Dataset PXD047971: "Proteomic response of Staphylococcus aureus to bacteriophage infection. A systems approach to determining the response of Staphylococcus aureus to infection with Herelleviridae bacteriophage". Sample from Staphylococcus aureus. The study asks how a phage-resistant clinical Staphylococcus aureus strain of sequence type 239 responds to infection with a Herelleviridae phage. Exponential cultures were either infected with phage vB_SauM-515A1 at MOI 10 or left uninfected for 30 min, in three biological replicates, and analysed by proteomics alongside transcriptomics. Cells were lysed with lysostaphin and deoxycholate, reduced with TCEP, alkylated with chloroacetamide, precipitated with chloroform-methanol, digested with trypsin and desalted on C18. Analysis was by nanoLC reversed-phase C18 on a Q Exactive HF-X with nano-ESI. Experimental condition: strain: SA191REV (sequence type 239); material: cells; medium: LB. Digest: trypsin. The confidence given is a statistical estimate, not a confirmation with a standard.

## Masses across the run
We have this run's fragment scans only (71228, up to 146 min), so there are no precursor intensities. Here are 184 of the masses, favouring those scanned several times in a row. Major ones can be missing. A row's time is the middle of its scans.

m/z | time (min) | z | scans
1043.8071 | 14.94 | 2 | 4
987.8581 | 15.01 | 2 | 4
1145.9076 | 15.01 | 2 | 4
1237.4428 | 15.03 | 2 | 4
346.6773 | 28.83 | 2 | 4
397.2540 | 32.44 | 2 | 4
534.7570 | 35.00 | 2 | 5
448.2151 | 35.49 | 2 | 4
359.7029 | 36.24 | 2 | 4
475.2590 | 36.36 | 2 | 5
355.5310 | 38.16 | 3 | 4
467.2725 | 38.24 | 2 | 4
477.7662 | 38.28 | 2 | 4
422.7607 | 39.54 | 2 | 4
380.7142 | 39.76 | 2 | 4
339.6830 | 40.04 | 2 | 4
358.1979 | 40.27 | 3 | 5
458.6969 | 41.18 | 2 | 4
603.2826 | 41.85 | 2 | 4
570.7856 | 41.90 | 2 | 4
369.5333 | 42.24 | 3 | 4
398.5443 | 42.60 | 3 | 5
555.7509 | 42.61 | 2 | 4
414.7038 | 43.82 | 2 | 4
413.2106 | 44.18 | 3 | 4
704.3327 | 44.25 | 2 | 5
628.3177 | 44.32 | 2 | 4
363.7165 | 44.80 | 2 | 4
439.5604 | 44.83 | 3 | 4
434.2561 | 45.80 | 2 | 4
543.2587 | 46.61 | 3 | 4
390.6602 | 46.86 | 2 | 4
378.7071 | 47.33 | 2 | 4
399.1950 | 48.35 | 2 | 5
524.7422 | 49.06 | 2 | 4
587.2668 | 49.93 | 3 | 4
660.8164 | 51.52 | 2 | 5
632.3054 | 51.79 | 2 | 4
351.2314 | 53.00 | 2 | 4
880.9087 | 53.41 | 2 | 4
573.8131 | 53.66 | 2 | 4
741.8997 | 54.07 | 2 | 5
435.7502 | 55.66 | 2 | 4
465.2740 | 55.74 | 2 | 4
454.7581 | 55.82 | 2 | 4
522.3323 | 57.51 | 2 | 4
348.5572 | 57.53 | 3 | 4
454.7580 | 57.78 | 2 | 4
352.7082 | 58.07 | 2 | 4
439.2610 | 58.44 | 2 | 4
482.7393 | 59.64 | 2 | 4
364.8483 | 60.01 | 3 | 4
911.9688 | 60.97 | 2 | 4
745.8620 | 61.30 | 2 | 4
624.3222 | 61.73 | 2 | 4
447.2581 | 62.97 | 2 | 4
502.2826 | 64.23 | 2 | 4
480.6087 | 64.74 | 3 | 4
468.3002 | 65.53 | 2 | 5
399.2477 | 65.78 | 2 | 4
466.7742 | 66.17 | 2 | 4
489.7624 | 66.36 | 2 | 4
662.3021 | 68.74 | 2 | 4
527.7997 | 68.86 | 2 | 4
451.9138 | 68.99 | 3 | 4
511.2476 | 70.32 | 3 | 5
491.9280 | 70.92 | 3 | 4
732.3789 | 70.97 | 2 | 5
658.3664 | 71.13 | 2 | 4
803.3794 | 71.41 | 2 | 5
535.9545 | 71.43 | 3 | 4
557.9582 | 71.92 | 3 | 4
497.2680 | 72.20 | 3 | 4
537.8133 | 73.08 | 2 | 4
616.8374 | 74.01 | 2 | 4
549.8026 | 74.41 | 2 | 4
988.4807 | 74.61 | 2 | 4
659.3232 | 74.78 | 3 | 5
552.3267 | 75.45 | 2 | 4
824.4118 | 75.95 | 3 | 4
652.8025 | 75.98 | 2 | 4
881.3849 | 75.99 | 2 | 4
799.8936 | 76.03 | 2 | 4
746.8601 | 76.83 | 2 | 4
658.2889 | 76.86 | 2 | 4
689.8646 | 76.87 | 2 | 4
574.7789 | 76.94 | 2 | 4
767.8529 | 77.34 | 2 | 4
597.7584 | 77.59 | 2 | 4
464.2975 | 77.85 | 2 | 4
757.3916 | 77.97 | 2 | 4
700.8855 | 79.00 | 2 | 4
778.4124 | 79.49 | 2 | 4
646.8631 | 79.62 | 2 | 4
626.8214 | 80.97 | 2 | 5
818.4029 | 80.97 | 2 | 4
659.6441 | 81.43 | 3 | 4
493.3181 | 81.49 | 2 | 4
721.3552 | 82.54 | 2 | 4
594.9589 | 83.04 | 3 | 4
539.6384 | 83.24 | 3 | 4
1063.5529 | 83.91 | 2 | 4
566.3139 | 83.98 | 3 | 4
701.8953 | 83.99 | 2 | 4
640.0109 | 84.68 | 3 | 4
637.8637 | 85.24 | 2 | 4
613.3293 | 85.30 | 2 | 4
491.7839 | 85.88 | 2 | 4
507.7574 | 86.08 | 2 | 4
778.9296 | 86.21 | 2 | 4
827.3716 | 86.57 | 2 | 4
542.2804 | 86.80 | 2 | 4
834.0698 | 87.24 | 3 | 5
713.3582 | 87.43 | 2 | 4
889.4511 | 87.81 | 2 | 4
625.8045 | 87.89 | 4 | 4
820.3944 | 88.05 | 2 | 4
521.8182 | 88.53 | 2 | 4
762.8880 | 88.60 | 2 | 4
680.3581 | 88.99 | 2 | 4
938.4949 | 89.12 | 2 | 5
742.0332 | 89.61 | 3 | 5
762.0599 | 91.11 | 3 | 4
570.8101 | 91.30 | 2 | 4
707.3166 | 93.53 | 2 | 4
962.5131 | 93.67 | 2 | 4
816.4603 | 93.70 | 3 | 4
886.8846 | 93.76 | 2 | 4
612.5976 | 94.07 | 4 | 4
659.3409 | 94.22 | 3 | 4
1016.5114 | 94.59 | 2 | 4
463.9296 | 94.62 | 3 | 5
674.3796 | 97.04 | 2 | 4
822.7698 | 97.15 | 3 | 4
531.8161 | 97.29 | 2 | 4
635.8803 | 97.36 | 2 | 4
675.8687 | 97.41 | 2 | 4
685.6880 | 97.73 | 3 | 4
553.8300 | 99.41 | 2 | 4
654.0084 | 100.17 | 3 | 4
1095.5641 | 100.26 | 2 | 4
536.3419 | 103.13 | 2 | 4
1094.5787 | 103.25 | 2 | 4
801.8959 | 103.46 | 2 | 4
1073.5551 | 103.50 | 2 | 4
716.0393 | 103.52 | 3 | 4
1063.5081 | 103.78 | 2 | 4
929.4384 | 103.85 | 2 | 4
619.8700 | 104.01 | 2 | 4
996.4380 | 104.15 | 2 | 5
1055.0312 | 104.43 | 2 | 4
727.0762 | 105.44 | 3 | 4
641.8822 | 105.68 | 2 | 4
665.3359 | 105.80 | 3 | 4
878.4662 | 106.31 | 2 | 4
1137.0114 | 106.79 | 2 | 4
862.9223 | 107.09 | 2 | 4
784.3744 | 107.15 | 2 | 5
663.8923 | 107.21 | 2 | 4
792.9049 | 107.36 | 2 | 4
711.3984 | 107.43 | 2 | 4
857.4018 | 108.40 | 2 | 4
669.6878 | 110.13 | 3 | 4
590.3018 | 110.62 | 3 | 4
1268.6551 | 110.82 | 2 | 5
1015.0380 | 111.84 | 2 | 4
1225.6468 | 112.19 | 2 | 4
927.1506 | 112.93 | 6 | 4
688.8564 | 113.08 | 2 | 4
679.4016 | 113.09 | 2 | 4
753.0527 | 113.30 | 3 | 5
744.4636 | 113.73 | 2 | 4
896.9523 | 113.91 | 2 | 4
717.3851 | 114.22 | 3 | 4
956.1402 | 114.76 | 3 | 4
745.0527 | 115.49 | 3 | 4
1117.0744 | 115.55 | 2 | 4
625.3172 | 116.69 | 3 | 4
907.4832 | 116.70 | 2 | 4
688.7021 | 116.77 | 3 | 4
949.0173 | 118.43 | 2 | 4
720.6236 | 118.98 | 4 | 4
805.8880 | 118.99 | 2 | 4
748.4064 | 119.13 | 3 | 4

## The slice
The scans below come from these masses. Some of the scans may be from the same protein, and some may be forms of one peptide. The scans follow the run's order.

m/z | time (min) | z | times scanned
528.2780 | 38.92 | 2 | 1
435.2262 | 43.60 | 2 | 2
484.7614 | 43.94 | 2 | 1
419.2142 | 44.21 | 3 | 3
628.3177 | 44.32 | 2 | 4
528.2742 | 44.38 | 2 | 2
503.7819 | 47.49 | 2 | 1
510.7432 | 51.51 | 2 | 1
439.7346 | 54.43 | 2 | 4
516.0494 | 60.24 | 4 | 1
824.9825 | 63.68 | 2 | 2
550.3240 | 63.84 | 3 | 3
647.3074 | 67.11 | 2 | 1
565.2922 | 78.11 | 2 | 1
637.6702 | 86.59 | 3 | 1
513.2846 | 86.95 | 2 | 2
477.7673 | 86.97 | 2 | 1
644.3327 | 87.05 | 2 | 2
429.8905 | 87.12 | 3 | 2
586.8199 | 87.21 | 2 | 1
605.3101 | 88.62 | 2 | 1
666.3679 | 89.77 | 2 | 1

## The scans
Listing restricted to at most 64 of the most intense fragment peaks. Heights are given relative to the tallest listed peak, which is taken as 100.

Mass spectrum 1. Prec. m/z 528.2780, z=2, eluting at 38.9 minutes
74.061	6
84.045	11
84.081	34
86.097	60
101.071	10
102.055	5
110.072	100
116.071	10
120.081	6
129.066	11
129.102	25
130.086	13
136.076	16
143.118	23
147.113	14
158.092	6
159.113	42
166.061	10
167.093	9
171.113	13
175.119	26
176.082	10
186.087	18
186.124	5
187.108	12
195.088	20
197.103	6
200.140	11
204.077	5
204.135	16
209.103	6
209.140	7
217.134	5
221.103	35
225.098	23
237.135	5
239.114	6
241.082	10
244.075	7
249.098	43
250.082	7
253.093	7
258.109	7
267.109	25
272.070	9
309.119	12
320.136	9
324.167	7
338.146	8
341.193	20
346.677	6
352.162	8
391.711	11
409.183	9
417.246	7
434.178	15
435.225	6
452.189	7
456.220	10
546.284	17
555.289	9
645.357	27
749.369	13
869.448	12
Peak annotations: y1 = 175.119, y3 = 417.246, y4 = 546.284, y5 = 645.357, y6++ = 391.711, y7 = 869.448, y7++ = 435.225, b2 = 187.108, y1-NH3 = 158.092, a2 = 159.113, internal-VSH = 324.167, immonium E-H2O = 84.045, immonium L/I = 86.097, immonium E = 102.055, immonium H = 110.072
Sequences that fit: {"SVSHVEIER": "near certain"}
Protein: Small ribosomal subunit protein uS3 (rpsC, P66552)

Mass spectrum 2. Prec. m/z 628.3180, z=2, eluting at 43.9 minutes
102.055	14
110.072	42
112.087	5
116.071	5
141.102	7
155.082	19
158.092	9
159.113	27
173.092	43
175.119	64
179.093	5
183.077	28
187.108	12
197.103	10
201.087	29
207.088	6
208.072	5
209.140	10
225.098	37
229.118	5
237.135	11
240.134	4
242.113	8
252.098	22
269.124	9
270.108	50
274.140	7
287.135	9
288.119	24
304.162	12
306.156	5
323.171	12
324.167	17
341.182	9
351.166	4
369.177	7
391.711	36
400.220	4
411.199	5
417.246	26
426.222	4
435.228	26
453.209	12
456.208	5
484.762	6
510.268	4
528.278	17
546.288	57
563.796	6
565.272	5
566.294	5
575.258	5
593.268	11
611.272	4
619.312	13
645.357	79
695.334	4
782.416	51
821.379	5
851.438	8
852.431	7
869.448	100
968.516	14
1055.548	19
Compared with scan 1, the neutral mass is about 200.08 Da heavier. The peaks in common include scan 1's y1, y3, y4, y5, y6++, y7 and y7++.
Peak annotations: y1 = 175.119, y2 = 304.162, y3 = 417.246, y4 = 546.288, y5 = 645.357, y6 = 782.416, y6++ = 391.711, y7 = 869.448, y7++ = 435.228, y8 = 968.516, y8++ = 484.762, y9 = 1055.548, y9++ = 528.278, y10++ = 563.796, b2 = 201.087, b3 = 288.119, y1-NH3 = 158.092, y2-NH3 = 287.135, y3-NH3 = 400.220, y7-H2O = 851.438, y7-H2O++ = 426.222, b2-H2O = 183.077, b3-H2O = 270.108, b4-H2O = 369.177, b5-H2O = 456.208, b6-H2O = 593.268, b8-H2O = 821.379, a1 = 102.055, a2 = 173.092, precursor-H2O++ = 619.312, internal-SV-CO = 159.113, internal-SV = 187.108, internal-SH-CO = 197.103, internal-SH-H2O = 207.088, internal-HV-CO = 209.140, internal-SH = 225.098, internal-VE = 229.118, internal-HV = 237.135, internal-SVS = 274.140, internal-VSH-H2O = 306.156, internal-VSH = 324.167, internal-SVSH = 411.199, internal-SHVE = 453.209, immonium H = 110.072, immonium R-NH3 = 112.087
Sequences that fit: {"EASVSHVEIER": "near certain"}
Protein: Small ribosomal subunit protein uS3 (rpsC, P66552)

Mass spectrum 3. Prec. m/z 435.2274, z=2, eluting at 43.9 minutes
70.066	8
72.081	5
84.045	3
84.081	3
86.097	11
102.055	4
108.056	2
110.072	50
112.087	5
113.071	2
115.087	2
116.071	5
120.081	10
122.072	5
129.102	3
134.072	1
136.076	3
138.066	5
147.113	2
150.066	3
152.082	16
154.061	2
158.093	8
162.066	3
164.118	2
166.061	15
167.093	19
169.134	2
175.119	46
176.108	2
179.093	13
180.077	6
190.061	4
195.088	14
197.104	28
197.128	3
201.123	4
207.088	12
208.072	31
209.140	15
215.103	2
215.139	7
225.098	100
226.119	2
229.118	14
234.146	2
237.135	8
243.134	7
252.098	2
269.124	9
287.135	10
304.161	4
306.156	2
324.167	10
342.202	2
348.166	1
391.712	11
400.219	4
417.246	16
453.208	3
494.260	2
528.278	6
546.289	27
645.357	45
Compared with scan 1, this peptide measures about 186.10 Da lighter. The peaks in common include that scan's y1, y3, y4, y5 and y6++.
Peak annotations: y1 = 175.119, y2 = 304.161, y3 = 417.246, y4 = 546.289, y5 = 645.357, y6++ = 391.712, b2 = 225.098, b3 = 324.167, b4 = 453.208, y1-NH3 = 158.093, y2-NH3 = 287.135, y3-NH3 = 400.219, y4-H2O = 528.278, b2-H2O = 207.088, b3-H2O = 306.156, a2 = 197.104, internal-VE-CO = 201.123, internal-HV-CO = 209.140, internal-EI-CO = 215.139, internal-VE = 229.118, internal-HV = 237.135, internal-EI = 243.134, internal-VEI = 342.202, immonium V = 72.081, immonium E-H2O = 84.045, immonium L/I = 86.097, immonium E = 102.055, immonium H = 110.072, immonium R-NH3 = 112.087
Sequences that fit: {"SHVEIER": "near certain"}
Protein: Small ribosomal subunit protein uS3 (rpsC, P66552)

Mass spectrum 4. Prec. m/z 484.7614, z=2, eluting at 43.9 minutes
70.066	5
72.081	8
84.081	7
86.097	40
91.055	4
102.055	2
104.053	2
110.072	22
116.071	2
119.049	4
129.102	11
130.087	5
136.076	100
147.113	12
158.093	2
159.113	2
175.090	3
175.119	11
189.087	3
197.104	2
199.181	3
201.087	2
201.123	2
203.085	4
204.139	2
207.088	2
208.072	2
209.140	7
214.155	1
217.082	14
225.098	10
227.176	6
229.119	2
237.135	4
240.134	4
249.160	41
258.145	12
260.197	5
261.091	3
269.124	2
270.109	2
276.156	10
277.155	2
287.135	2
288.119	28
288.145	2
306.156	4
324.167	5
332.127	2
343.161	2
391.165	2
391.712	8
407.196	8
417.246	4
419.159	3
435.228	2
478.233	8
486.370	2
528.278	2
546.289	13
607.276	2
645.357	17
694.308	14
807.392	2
Relative to scan 1, the neutral mass is about 87.03 Da lighter. Shared peaks include scan 1's y1, y3, y4, y5, y6++ and y7++.
Peak annotations: y1 = 175.119, y3 = 417.246, y4 = 546.289, y5 = 645.357, y6++ = 391.712, y7++ = 435.228, b3 = 324.167, y1-NH3 = 158.093, y2-NH3 = 287.135, y4-H2O = 528.278, b3-H2O = 306.156, a2 = 159.113, immonium V = 72.081, immonium L/I = 86.097, immonium E = 102.055, immonium H = 110.072
Sequences that fit: {"VSHVEIER": "near certain"}
Protein: Small ribosomal subunit protein uS3 (rpsC, P66552)

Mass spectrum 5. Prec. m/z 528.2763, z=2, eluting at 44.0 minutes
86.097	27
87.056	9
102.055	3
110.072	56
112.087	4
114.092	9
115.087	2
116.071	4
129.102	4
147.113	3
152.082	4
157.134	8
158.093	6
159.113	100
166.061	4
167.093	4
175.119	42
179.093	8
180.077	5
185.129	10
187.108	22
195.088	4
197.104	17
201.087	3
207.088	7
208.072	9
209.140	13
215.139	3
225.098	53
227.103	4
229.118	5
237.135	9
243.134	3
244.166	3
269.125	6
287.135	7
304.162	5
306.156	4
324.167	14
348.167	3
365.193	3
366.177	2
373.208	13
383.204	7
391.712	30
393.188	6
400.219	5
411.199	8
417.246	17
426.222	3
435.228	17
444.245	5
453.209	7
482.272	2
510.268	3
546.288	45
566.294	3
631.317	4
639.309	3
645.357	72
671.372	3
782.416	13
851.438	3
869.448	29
Same precursor as scan 1, but 5 min later. The peaks in common include scan 1's b2, y1, y3, y4, y5, y6++, y7 and y7++.
Peak annotations: y1 = 175.119, y2 = 304.162, y3 = 417.246, y4 = 546.288, y5 = 645.357, y6 = 782.416, y6++ = 391.712, y7 = 869.448, y7++ = 435.228, b2 = 187.108, b4 = 411.199, b5 = 510.268, b6 = 639.309, y1-NH3 = 158.093, y2-NH3 = 287.135, y3-NH3 = 400.219, y7-H2O = 851.438, y7-H2O++ = 426.222, b4-H2O = 393.188, a2 = 159.113, a4 = 383.204, a5 = 482.272, internal-SH-CO = 197.104, internal-SH-H2O = 207.088, internal-HV-CO = 209.140, internal-EI-CO = 215.139, internal-SH = 225.098, internal-VE = 229.118, internal-HV = 237.135, internal-EI = 243.134, internal-VSH-H2O = 306.156, internal-VSH = 324.167, internal-HVE-H2O = 348.167, internal-HVE = 366.177, internal-SHVE = 453.209, immonium L/I = 86.097, immonium E = 102.055, immonium H = 110.072, immonium R-NH3 = 112.087
Sequences that fit: {"SVSHVEIER": "near certain"}
Protein: Small ribosomal subunit protein uS3 (rpsC, P66552)

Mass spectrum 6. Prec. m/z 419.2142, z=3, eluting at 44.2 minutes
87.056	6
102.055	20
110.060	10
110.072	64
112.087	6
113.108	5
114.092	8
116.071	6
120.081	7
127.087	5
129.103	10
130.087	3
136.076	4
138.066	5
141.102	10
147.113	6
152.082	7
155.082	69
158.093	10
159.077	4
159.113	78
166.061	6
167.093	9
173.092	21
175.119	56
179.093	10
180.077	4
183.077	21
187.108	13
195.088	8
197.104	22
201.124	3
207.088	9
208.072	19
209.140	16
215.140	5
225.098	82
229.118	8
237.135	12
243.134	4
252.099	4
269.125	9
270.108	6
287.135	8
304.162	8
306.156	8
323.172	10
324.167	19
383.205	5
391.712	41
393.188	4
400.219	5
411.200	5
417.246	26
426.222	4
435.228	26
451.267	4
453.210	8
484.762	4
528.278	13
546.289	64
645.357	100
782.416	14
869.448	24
The same neutral mass as scan 2, in a different charge state and at about the same time. The peaks in common include that scan's y4, y5, y6, y6++, y7, y7++, y8++ and y9++.
Peak annotations: y1 = 175.119, y2 = 304.162, y3 = 417.246, y4 = 546.289, y5 = 645.357, y6 = 782.416, y6++ = 391.712, y7 = 869.448, y7++ = 435.228, y8++ = 484.762, y9++ = 528.278, y1-NH3 = 158.093, y2-NH3 = 287.135, y3-NH3 = 400.219, y7-H2O++ = 426.222, b2-H2O = 183.077, b3-H2O = 270.108, a1 = 102.055, a2 = 173.092, internal-AS = 159.077, internal-SV-CO = 159.113, internal-SV = 187.108, internal-SH-CO = 197.104, internal-VE-CO = 201.124, internal-SH-H2O = 207.088, internal-HV-CO = 209.140, internal-EI-CO = 215.140, internal-SH = 225.098, internal-VE = 229.118, internal-HV = 237.135, internal-EI = 243.134, internal-VSH-H2O = 306.156, internal-VSH = 324.167, internal-SVSH = 411.200, internal-SHVE = 453.210, immonium H = 110.072, immonium R-NH3 = 112.087
Sequences that fit: {"EASVSHVEIER": "near certain"}
Protein: Small ribosomal subunit protein uS3 (rpsC, P66552)

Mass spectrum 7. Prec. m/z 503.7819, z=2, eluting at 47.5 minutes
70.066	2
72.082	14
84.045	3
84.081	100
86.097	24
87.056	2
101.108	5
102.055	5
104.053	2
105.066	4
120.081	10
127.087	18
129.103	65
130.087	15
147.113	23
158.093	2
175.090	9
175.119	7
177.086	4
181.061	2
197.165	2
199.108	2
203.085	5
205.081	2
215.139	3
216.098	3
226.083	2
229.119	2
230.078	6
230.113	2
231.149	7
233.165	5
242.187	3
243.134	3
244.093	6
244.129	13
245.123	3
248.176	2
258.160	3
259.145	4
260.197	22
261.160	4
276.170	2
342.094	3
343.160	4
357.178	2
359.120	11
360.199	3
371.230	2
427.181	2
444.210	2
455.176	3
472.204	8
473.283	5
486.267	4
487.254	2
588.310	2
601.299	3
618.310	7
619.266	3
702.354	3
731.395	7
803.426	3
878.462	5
Peak annotations: y1 = 147.113, y2 = 260.197, y5 = 618.310, y6 = 731.395, y7 = 878.462, b2 = 276.170, y1-H2O = 129.103, y1-NH3 = 130.087, y2-H2O = 242.187, y3-H2O = 371.230, b2-H2O = 258.160, b2-NH3 = 259.145, b4-H2O = 486.267, b4-NH3 = 487.254, b4-NH3++ = 244.129, b5-NH3 = 601.299, a1 = 101.108, a2 = 248.176, internal-IDN = 343.160, internal-NEL = 357.178, internal-DNE = 359.120, internal-IDNE = 472.204, immonium E-H2O = 84.045, immonium K-NH3 = 84.081, immonium L/I = 86.097, immonium N = 87.056, immonium E = 102.055, immonium F = 120.081
Sequences that fit: {"KFIDNELK": "near certain"}
Protein: Small ribosomal subunit protein uS3 (rpsC, P66552)

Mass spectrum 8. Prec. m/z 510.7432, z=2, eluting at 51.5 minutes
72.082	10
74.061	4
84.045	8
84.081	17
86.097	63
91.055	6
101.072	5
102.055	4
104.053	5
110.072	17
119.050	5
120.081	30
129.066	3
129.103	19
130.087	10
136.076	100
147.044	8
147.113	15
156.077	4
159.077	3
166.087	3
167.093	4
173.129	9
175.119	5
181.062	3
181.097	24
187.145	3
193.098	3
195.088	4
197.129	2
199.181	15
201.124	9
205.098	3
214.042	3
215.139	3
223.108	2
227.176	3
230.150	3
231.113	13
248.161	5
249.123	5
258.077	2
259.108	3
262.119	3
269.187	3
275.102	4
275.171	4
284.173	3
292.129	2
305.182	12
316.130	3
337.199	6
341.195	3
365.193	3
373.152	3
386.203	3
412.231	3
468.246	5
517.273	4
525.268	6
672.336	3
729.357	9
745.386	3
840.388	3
Peak annotations: y1 = 147.113, y2 = 248.161, y3 = 305.182, y4 = 468.246, y5 = 525.268, y6 = 672.336, y7 = 729.357, b2 = 292.129, y1-H2O = 129.103, y1-NH3 = 130.087, y2-H2O = 230.150, y8-NH3 = 840.388, b2-NH3 = 275.102, internal-GFG = 262.119, immonium T = 74.061, immonium Q-NH3 = 84.045, immonium K-NH3 = 84.081, immonium Q = 101.072, immonium F = 120.081, immonium Y = 136.076
Sequences that fit: {"YQGFGYGTK": "near certain"}
Protein: N-acetyltransferase (TMSFP482_20130, A0A5S9C4V0)

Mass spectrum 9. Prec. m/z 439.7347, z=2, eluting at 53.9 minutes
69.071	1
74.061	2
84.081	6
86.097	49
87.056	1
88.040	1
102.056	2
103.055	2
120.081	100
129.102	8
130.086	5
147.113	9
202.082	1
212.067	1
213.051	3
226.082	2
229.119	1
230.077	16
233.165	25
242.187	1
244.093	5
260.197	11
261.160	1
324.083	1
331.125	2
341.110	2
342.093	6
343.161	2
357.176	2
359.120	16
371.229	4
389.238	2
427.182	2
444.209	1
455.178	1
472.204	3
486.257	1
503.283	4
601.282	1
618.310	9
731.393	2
Compared with scan 7, the neutral mass is about 128.09 Da lighter. Recurring here: that scan's y1, y2, y5 and y6.
Peak annotations: y1 = 147.113, y2 = 260.197, y3 = 389.238, y4 = 503.283, y5 = 618.310, y6 = 731.393, b2 = 261.160, y1-H2O = 129.102, y1-NH3 = 130.086, y2-H2O = 242.187, y3-H2O = 371.229, y4-NH3 = 486.257, y5-NH3 = 601.282, a2 = 233.165, internal-DN-CO = 202.082, internal-NE-H2O = 226.082, internal-ID = 229.119, internal-DN = 230.077, internal-NE = 244.093, internal-DNE-H2O = 341.110, internal-IDN = 343.161, internal-NEL = 357.176, internal-DNE = 359.120, internal-IDNE = 472.204, immonium K-NH3 = 84.081, immonium L/I = 86.097, immonium N = 87.056, immonium D = 88.040, immonium E = 102.056, immonium F = 120.081
Sequences that fit: {"FIDNELK": "very likely"}
Protein: Small ribosomal subunit protein uS3 (rpsC, P66552)

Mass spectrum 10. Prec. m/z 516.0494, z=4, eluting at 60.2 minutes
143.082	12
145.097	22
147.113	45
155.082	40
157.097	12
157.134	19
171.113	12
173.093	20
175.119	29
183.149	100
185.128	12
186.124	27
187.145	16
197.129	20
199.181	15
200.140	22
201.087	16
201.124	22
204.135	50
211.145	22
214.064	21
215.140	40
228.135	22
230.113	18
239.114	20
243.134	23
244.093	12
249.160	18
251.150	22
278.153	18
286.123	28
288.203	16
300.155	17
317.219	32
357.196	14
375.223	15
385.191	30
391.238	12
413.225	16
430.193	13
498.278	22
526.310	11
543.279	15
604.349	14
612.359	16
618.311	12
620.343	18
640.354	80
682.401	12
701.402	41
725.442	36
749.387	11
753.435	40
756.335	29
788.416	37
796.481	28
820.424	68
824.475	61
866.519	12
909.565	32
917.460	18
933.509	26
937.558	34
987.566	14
Peak annotations: y1 = 147.113, y2 = 204.135, y3 = 317.219, y6 = 604.349, y7 = 701.402, y10 = 987.566, b2 = 143.082, b4 = 413.225, b5 = 526.310, b6 = 640.354, b7 = 753.435, b8 = 824.475, b9 = 937.558, y2-H2O = 186.124, b3-H2O = 239.114, a6 = 612.359, a7 = 725.442, a8 = 796.481, a9 = 909.565, internal-PGM = 286.123, internal-PGMV = 385.191, internal-NRIN = 498.278
Sequences that fit: {"AANRINIAIHTGKPGMVIGK": "near certain"}
Protein: Small ribosomal subunit protein uS3 (rpsC, P66552)
Likely also present: IEGIDQLDK (2+, m/z 515.77): b2 = 243.134, b3 = 300.155, y3 = 375.223, y5 = 618.311, y7 = 788.416, y8 = 917.460

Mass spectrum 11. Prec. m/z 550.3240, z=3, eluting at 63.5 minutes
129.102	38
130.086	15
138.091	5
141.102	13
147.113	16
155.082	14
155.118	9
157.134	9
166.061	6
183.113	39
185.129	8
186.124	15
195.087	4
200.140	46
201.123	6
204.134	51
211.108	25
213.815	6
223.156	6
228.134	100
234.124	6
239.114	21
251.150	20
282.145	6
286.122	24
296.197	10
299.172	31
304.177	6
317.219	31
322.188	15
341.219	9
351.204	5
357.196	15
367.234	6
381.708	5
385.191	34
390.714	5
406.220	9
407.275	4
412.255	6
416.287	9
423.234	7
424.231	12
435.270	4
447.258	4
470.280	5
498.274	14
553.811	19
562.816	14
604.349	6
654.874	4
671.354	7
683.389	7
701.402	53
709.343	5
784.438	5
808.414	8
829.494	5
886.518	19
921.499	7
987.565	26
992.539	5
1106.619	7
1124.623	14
Against scan 10, this peptide measures about 412.22 Da lighter. Shared peaks include scan 10's y1, y2, y3, y6, y7 and y10. Shifted by that mass: that scan's b6 to 228.134 (b2 here), b7 to 341.219 (b3 here), b8 to 412.255 (b4 here).
Peak annotations: y1 = 147.113, y2 = 204.134, y3 = 317.219, y4 = 416.287, y6 = 604.349, y7 = 701.402, y7++ = 351.204, y8 = 829.494, y9 = 886.518, y10 = 987.565, y11 = 1124.623, y11++ = 562.816, y13++ = 654.874, b2 = 228.134, b3 = 341.219, b4 = 412.255, y1-H2O = 129.102, y1-NH3 = 130.086, y2-H2O = 186.124, y11-H2O = 1106.619, y11-H2O++ = 553.811, b2-NH3 = 211.108, a2 = 200.140, internal-PG = 155.082, internal-IA-CO = 157.134, internal-IA = 185.129, internal-IH-CO = 223.156, internal-HT = 239.114, internal-IH = 251.150, internal-PGM = 286.122, internal-NIA = 299.172, internal-AIH = 322.188, internal-PGMV = 385.191, internal-AIHT = 423.234, internal-HTGK = 424.231, internal-IAIH = 435.270, internal-PGMVI = 498.274
Sequences that fit: {"INIAIHTGKPGMVIGK": "near certain"}
Protein: Small ribosomal subunit protein uS3 (rpsC, P66552)

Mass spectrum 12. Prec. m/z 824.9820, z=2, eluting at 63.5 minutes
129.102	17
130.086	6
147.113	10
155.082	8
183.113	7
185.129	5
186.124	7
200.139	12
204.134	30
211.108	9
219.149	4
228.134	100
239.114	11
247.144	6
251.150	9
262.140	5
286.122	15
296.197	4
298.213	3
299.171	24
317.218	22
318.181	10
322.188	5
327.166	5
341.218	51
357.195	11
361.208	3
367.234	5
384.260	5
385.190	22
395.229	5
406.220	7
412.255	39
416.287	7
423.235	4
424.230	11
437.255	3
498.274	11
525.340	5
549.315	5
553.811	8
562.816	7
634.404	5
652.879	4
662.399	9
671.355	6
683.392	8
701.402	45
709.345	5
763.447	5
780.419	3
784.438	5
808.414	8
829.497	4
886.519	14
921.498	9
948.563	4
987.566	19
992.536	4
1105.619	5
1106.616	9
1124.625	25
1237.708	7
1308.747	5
Same neutral mass as scan 11, in a different charge state and at about the same time. Shared peaks include scan 11's y3, y4, y7, y8, y9, y10, y11 and y11++.
Peak annotations: y1 = 147.113, y2 = 204.134, y3 = 317.218, y4 = 416.287, y7 = 701.402, y8 = 829.497, y9 = 886.519, y10 = 987.566, y11 = 1124.625, y11++ = 562.816, y12 = 1237.708, y13 = 1308.747, b2 = 228.134, b3 = 341.218, b4 = 412.255, b5 = 525.340, b6 = 662.399, b7 = 763.447, b9 = 948.563, y1-H2O = 129.102, y1-NH3 = 130.086, y2-H2O = 186.124, y11-H2O = 1106.616, y11-H2O++ = 553.811, b2-NH3 = 211.108, b4-NH3 = 395.229, a2 = 200.139, a4 = 384.260, a6 = 634.404, internal-PG = 155.082, internal-IA = 185.129, internal-HT = 239.114, internal-IH = 251.150, internal-PGM = 286.122, internal-IAI = 298.213, internal-NIA = 299.171, internal-AIH = 322.188, internal-PGMV = 385.190, internal-AIHT = 423.235, internal-HTGK = 424.230, internal-PGMVI = 498.274
Sequences that fit: {"INIAIHTGKPGMVIGK": "near certain"}
Protein: Small ribosomal subunit protein uS3 (rpsC, P66552)

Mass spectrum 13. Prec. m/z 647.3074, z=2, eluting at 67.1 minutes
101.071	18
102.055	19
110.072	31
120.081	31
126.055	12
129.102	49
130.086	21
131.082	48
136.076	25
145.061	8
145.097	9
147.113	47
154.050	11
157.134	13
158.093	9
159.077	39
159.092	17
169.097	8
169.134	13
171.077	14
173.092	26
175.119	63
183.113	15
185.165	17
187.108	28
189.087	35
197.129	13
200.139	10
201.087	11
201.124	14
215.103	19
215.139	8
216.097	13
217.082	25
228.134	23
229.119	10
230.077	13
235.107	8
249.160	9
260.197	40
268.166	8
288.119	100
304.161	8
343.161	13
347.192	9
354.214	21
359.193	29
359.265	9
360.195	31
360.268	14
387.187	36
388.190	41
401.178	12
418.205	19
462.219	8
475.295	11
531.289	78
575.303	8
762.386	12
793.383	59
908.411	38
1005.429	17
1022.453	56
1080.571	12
Peak annotations: y1 = 175.119, y2 = 304.161, y3 = 418.205, y4 = 531.289, y6 = 793.383, y7 = 908.411, y8 = 1022.453, b2 = 159.077, y1-NH3 = 158.093, y3-NH3 = 401.178, y6-H2O++ = 388.190, y8-NH3 = 1005.429, a2 = 131.082, internal-IND = 343.161, immonium E = 102.055, immonium F = 120.081
Sequences that fit: {"SAINDFDLNER": "near certain"}
Protein: N-acetyltransferase (TMSFP482_20130, A0A5S9C4V0)

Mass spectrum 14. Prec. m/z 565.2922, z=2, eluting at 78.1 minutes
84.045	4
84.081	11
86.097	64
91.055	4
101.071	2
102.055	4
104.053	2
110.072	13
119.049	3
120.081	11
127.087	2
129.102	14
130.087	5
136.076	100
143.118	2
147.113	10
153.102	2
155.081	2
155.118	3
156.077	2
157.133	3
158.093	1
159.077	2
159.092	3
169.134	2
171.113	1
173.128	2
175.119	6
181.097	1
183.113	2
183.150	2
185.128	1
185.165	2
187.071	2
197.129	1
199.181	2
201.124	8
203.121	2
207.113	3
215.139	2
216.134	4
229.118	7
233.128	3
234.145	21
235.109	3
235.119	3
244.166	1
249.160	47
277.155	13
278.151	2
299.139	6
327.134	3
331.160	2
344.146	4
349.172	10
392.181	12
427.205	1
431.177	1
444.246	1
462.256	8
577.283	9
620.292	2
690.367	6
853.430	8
Peak annotations: y1 = 147.113, y2 = 234.145, y3 = 349.172, y4 = 462.256, y5 = 577.283, y6 = 690.367, y7 = 853.430, b2 = 277.155, y1-H2O = 129.102, y1-NH3 = 130.087, y2-H2O = 216.134, y3-H2O = 331.160, y4-H2O = 444.246, a2 = 249.160, internal-LD-CO = 201.124, internal-LD = 229.118, internal-YY-CO = 299.139, internal-YY = 327.134, internal-DLD = 344.146, internal-YLD = 392.181, internal-DLDS = 431.177, immonium K-NH3 = 84.081, immonium L/I = 86.097, immonium Y = 136.076
Sequences that fit: {"LYYLDLDSK": "near certain"}
Protein: N-acetyltransferase (TMSFP482_20130, A0A5S9C4V0)

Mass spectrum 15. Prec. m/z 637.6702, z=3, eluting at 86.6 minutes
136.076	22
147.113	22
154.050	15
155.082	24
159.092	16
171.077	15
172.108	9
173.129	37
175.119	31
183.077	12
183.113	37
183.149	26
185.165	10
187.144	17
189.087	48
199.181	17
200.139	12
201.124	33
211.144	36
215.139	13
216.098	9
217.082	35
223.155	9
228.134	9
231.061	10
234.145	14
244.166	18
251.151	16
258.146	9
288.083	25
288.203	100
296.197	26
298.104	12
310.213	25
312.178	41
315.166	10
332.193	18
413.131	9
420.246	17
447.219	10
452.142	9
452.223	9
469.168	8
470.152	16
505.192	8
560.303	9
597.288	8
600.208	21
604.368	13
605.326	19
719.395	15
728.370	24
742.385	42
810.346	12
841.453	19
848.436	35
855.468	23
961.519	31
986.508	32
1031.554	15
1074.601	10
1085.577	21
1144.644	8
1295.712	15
Peak annotations: y1 = 147.113, y3 = 332.193, y4 = 447.219, y5 = 560.303, y9 = 1031.554, y10 = 1144.644, b2 = 217.082, y2-NH3 = 258.146, y3-NH3 = 315.166, a2 = 189.087
Sequences that fit: {"SEVTNVHIINLMIDGQK": "very likely"}
Protein: N-acetyltransferase (TMSFP482_20130, A0A5S9C4V0)

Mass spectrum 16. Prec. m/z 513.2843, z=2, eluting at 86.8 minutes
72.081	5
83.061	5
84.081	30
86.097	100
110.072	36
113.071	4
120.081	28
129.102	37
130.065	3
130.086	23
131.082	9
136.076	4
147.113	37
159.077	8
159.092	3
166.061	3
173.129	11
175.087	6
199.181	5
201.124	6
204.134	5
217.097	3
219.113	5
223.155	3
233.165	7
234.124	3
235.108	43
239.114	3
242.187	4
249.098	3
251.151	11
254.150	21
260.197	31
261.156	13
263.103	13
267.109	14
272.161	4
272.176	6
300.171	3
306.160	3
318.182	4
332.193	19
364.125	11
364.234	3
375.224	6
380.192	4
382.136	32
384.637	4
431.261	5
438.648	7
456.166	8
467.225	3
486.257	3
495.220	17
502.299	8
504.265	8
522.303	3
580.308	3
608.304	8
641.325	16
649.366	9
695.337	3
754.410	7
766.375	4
Peak annotations: y1 = 147.113, y2 = 260.197, y3 = 375.224, y4 = 504.265, y5 = 641.325, y6 = 754.410, b2 = 159.077, b3 = 272.161, b5 = 522.303, b7 = 766.375, y1-H2O = 129.102, y1-NH3 = 130.086, y2-H2O = 242.187, y4-H2O = 486.257, b3-H2O = 254.150, a2 = 131.082, internal-SL-CO = 173.129, internal-SL = 201.124, internal-LH-CO = 223.155, internal-HE-CO = 239.114, internal-HE-H2O = 249.098, internal-LH = 251.151, internal-HE = 267.109, internal-HED-H2O = 364.125, internal-LLH = 364.234, internal-LHE = 380.192, internal-HED = 382.136, internal-LHED = 495.220, immonium K-NH3 = 84.081, immonium L/I = 86.097, immonium H = 110.072
Sequences that fit: {"ASLLHEDLK": "near certain"}
Protein: Small ribosomal subunit protein uS3 (rpsC, P66552)

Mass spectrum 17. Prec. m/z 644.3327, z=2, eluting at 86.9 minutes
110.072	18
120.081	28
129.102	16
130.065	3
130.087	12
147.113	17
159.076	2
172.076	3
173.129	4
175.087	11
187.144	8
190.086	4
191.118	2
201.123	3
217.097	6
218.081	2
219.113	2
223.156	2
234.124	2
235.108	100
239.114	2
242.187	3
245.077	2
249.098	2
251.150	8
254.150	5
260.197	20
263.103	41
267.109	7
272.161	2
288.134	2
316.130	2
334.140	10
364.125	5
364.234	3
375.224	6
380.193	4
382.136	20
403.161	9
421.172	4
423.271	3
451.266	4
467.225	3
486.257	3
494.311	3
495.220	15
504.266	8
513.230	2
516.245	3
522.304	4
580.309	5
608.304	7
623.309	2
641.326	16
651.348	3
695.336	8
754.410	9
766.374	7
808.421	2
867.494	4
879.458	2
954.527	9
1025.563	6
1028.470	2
Relative to scan 16, this peptide measures about 262.10 Da heavier. The peaks in common include scan 16's y1, y2, y3, y4, y5 and y6. Moved by the same mass: that scan's b2 to 421.172 (b4 here), b7 to 1028.470 (b9 here).
Peak annotations: y1 = 147.113, y2 = 260.197, y3 = 375.224, y4 = 504.266, y5 = 641.326, y6 = 754.410, y7 = 867.494, y8 = 954.527, y9 = 1025.563, b2 = 263.103, b3 = 334.140, b4 = 421.172, b9 = 1028.470, y1-H2O = 129.102, y1-NH3 = 130.087, y2-H2O = 242.187, y4-H2O = 486.257, y5-H2O = 623.309, b3-H2O = 316.130, b4-H2O = 403.161, b5-H2O = 516.245, a2 = 235.108, internal-AS = 159.076, internal-SL-CO = 173.129, internal-FA-CO = 191.118, internal-SL = 201.123, internal-FA = 219.113, internal-LH-CO = 223.156, internal-HE-CO = 239.114, internal-ED = 245.077, internal-HE-H2O = 249.098, internal-LH = 251.150, internal-ASL-H2O = 254.150, internal-HE = 267.109, internal-ASL = 272.161, internal-HED-H2O = 364.125, internal-LLH = 364.234, internal-LHE = 380.193, internal-HED = 382.136, internal-SLLH = 451.266, internal-LHED = 495.220, immonium H = 110.072, immonium F = 120.081
Sequences that fit: {"DFASLLHEDLK": "near certain"}
Protein: Small ribosomal subunit protein uS3 (rpsC, P66552)

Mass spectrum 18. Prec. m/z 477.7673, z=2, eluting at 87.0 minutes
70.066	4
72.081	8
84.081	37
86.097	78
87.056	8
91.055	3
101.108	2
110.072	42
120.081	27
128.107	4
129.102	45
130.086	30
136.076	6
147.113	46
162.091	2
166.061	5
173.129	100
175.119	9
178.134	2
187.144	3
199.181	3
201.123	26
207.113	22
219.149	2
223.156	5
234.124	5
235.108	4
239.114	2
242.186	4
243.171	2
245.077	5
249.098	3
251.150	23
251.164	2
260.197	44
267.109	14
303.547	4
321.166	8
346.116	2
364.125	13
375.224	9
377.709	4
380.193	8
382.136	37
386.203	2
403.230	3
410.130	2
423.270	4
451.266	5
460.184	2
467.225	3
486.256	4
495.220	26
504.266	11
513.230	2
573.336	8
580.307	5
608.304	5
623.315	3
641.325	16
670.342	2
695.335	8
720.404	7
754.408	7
Against scan 16, the neutral mass is about 71.03 Da lighter. The peaks in common include that scan's y1, y2, y3, y4, y5 and y6. Moved by the same mass: that scan's b3 to 201.123 (b2 here), b5 to 451.266 (b4 here), b7 to 695.335 (b6 here).
Peak annotations: y1 = 147.113, y2 = 260.197, y3 = 375.224, y4 = 504.266, y5 = 641.325, y5++ = 321.166, y6 = 754.408, y6++ = 377.709, b2 = 201.123, b4 = 451.266, b5 = 580.307, b6 = 695.335, y1-H2O = 129.102, y1-NH3 = 130.086, y2-H2O = 242.186, y2-NH3 = 243.171, y4-H2O = 486.256, y5-H2O = 623.315, a2 = 173.129, a4 = 423.270, internal-LH-CO = 223.156, internal-HE-CO = 239.114, internal-ED = 245.077, internal-HE-H2O = 249.098, internal-LH = 251.150, internal-HE = 267.109, internal-HED-H2O = 364.125, internal-LHE = 380.193, internal-HED = 382.136, internal-LHED = 495.220, immonium K-NH3 = 84.081, immonium L/I = 86.097, immonium K = 101.108, immonium H = 110.072
Sequences that fit: {"SLLHEDLK": "near certain"}
Protein: Small ribosomal subunit protein uS3 (rpsC, P66552)

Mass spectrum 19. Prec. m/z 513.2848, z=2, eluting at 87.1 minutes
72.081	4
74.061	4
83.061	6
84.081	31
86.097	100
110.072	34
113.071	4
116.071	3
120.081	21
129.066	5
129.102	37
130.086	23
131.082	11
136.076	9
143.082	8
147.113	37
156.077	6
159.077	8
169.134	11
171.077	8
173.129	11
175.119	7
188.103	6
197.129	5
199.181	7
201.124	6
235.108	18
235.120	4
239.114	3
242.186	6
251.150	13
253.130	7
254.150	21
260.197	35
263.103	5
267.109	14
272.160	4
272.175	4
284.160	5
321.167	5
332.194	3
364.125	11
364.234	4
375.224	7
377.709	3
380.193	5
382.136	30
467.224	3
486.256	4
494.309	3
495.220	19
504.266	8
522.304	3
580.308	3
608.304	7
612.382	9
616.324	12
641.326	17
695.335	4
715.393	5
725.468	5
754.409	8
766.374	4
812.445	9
Same precursor as scan 16 and at about the same time. The peaks in common include scan 16's b5, b7, y1, y2, y3, y4, y5 and y6.
Peak annotations: y1 = 147.113, y2 = 260.197, y3 = 375.224, y4 = 504.266, y5 = 641.326, y5++ = 321.167, y6 = 754.409, y6++ = 377.709, b2 = 159.077, b3 = 272.160, b5 = 522.304, b7 = 766.374, y1-H2O = 129.102, y1-NH3 = 130.086, y2-H2O = 242.186, y4-H2O = 486.256, b3-H2O = 254.150, a2 = 131.082, a5 = 494.309, internal-SL-CO = 173.129, internal-SL = 201.124, internal-HE-CO = 239.114, internal-LH = 251.150, internal-HE = 267.109, internal-HED-H2O = 364.125, internal-LLH = 364.234, internal-LHE = 380.193, internal-HED = 382.136, internal-LHED = 495.220, immonium K-NH3 = 84.081, immonium L/I = 86.097, immonium H = 110.072
Sequences that fit: {"ASLLHEDLK": "near certain"}
Protein: Small ribosomal subunit protein uS3 (rpsC, P66552)

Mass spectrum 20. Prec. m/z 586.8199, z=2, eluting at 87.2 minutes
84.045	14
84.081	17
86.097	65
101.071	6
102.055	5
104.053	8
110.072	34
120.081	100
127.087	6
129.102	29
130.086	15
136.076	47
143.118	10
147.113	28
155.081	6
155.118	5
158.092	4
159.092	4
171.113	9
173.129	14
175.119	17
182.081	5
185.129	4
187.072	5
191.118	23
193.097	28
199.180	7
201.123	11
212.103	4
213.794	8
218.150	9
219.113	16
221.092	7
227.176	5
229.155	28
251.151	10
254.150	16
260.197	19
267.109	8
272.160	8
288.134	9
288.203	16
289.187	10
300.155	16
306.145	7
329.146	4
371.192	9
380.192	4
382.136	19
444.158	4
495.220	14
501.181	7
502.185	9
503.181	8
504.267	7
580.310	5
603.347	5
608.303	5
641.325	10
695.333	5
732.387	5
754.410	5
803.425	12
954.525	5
Compared with scan 17, the neutral mass is about 115.03 Da lighter. Recurring here: that scan's y1, y2, y4, y5, y6 and y8. Moved by the same mass: that scan's b3 to 219.113 (b2 here), b4 to 306.145 (b3 here).
Peak annotations: y1 = 147.113, y2 = 260.197, y4 = 504.267, y5 = 641.325, y6 = 754.410, y8 = 954.525, b2 = 219.113, b3 = 306.145, y1-H2O = 129.102, y1-NH3 = 130.086, b3-H2O = 288.134, a2 = 191.118, internal-ASL-H2O = 254.150, internal-ASL = 272.160, internal-LHE = 380.192, internal-HED = 382.136, internal-LHED = 495.220, immonium E-H2O = 84.045, immonium K-NH3 = 84.081, immonium L/I = 86.097, immonium E = 102.055, immonium H = 110.072, immonium F = 120.081
Sequences that fit: {"FASLLHEDLK": "near certain"}
Protein: Small ribosomal subunit protein uS3 (rpsC, P66552)

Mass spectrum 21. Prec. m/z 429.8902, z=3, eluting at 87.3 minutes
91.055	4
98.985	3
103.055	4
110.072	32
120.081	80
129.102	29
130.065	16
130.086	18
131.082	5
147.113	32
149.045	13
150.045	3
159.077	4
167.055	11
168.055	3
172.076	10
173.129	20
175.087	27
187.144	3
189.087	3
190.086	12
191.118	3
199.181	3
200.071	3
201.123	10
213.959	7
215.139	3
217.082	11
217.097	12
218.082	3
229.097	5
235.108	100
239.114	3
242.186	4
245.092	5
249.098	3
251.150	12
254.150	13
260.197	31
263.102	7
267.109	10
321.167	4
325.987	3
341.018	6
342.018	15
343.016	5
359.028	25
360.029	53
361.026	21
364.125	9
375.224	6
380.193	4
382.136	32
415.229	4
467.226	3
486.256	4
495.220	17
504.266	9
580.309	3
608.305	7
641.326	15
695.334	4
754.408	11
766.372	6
The same neutral mass as scan 17, in a different charge state and at about the same time. Recurring here: scan 17's b2, y1, y2, y3, y4, y5 and y6.
Peak annotations: y1 = 147.113, y2 = 260.197, y3 = 375.224, y4 = 504.266, y5 = 641.326, y5++ = 321.167, y6 = 754.408, b2 = 263.102, y1-H2O = 129.102, y1-NH3 = 130.086, y2-H2O = 242.186, y4-H2O = 486.256, b2-H2O = 245.092, a2 = 235.108, internal-AS-CO = 131.082, internal-AS = 159.077, internal-SL-CO = 173.129, internal-SL = 201.123, internal-HE-CO = 239.114, internal-HE-H2O = 249.098, internal-LH = 251.150, internal-HE = 267.109, internal-HED-H2O = 364.125, internal-LHE = 380.193, internal-HED = 382.136, internal-LHED = 495.220, immonium H = 110.072, immonium F = 120.081
Sequences that fit: {"DFASLLHEDLK": "near certain"}
Protein: Small ribosomal subunit protein uS3 (rpsC, P66552)

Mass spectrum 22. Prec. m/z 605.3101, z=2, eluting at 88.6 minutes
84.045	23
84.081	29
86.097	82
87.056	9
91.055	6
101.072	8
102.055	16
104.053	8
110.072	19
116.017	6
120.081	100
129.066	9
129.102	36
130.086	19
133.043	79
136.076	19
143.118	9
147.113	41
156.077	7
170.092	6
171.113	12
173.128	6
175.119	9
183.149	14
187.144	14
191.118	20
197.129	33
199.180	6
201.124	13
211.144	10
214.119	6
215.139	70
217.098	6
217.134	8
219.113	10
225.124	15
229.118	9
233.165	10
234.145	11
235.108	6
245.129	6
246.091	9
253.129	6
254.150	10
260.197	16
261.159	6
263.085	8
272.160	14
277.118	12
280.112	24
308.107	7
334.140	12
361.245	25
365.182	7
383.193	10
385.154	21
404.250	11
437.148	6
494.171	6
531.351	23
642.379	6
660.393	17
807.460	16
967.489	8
Peak annotations: y1 = 147.113, y2 = 260.197, y3 = 361.245, y5 = 531.351, y6 = 660.393, y7 = 807.460, y8 = 967.489, y1-H2O = 129.102, y1-NH3 = 130.086, y6-H2O = 642.379, b2-H2O = 225.124, b3-H2O = 385.154, a1 = 102.055, a2 = 215.139, internal-GI-CO = 143.118, internal-GI = 171.113, internal-GIT-H2O = 254.150, internal-GIT = 272.160, internal-FE = 277.118, internal-C[+57.0215]F-CO = 280.112, internal-C[+57.0215]F = 308.107, internal-FEG = 334.140, internal-C[+57.0215]FE = 437.148, internal-C[+57.0215]FEG = 494.171, immonium E-H2O = 84.045, immonium K-NH3 = 84.081, immonium L/I = 86.097, immonium F = 120.081, immonium C(cam) = 133.043
Sequences that fit: {"ELC[+57.0215]FEGITLK": "near certain"}
Protein: N-acetyltransferase (TMSFP482_20130, A0A5S9C4V0)

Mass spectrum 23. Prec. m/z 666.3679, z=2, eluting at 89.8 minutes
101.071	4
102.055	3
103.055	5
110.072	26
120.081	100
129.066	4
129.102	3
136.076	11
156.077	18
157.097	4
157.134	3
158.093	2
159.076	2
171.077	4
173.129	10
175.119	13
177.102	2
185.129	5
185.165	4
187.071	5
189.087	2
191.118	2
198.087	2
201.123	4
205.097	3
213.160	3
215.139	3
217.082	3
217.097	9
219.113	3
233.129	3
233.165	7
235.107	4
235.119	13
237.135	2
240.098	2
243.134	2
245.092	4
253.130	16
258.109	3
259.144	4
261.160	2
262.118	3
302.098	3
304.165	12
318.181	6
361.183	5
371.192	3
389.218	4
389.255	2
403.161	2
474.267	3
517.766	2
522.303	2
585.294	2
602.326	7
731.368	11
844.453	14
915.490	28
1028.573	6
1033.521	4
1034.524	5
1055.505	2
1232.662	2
Peak annotations: y1 = 175.119, y3 = 361.183, y4 = 474.267, y5 = 602.326, y6 = 731.368, y7 = 844.453, y8 = 915.490, y11 = 1232.662, b2 = 157.097, b3 = 304.165, b10 = 1028.573, y1-NH3 = 158.093, y5-NH3 = 585.294, a2 = 129.102, internal-IA-CO = 157.134, internal-GE-CO = 159.076, internal-GF-CO = 177.102, internal-IA = 185.129, internal-GE = 187.071, internal-GF = 205.097, internal-LE-CO = 215.139, internal-FI-CO = 233.165, internal-EQ-H2O = 240.098, internal-LE = 243.134, internal-EQ = 258.109, internal-FI = 261.160, internal-GFI = 318.181, internal-LEQ = 371.192, internal-GFIA = 389.218, immonium Q = 101.071, immonium E = 102.055, immonium F = 120.081
Sequences that fit: {"VGFIALEQIGER": "near certain"}
Protein: N-acetyltransferase (TMSFP482_20130, A0A5S9C4V0)

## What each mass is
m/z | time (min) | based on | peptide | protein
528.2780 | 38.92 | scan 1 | SVSHVEIER | rpsC
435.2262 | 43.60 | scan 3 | SHVEIER | rpsC
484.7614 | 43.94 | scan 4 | VSHVEIER | rpsC
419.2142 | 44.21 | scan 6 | EASVSHVEIER | rpsC
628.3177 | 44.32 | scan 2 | EASVSHVEIER | rpsC
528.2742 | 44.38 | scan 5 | SVSHVEIER | rpsC
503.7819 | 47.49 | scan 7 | KFIDNELK | rpsC
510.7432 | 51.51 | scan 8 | YQGFGYGTK | N-acetyltransferase (A0A5S9C4V0)
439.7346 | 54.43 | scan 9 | FIDNELK | rpsC
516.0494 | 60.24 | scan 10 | AANRINIAIHTGKPGMVIGK | rpsC
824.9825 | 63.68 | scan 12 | INIAIHTGKPGMVIGK | rpsC
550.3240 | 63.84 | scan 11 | INIAIHTGKPGMVIGK | rpsC
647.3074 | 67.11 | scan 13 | SAINDFDLNER | N-acetyltransferase (A0A5S9C4V0)
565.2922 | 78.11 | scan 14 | LYYLDLDSK | N-acetyltransferase (A0A5S9C4V0)
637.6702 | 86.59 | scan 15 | SEVTNVHIINLMIDGQK | N-acetyltransferase (A0A5S9C4V0)
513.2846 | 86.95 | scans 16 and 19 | ASLLHEDLK | rpsC
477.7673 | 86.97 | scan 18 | SLLHEDLK | rpsC
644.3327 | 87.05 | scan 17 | DFASLLHEDLK | rpsC
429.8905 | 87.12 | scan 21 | DFASLLHEDLK | rpsC
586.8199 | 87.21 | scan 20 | FASLLHEDLK | rpsC
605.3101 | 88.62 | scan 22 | ELC[+57.0215]FEGITLK | N-acetyltransferase (A0A5S9C4V0)
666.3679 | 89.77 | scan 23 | VGFIALEQIGER | N-acetyltransferase (A0A5S9C4V0)

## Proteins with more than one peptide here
- Scans 1, 2, 3, 4, 5, 6, 7, 9, 10, 11, 12, 16, 17, 18, 19, 20 and 21: 12 peptides of Small ribosomal subunit protein uS3 (rpsC, P66552). These scans cover residues 27-37 and 40-78 of its 217 residues.
- Scans 8, 13, 14, 15, 22 and 23: 6 peptides of N-acetyltransferase (TMSFP482_20130, A0A5S9C4V0). These scans cover residues 4-13, 21-31, 97-105, 160-168 and 181-209 of its 286 residues.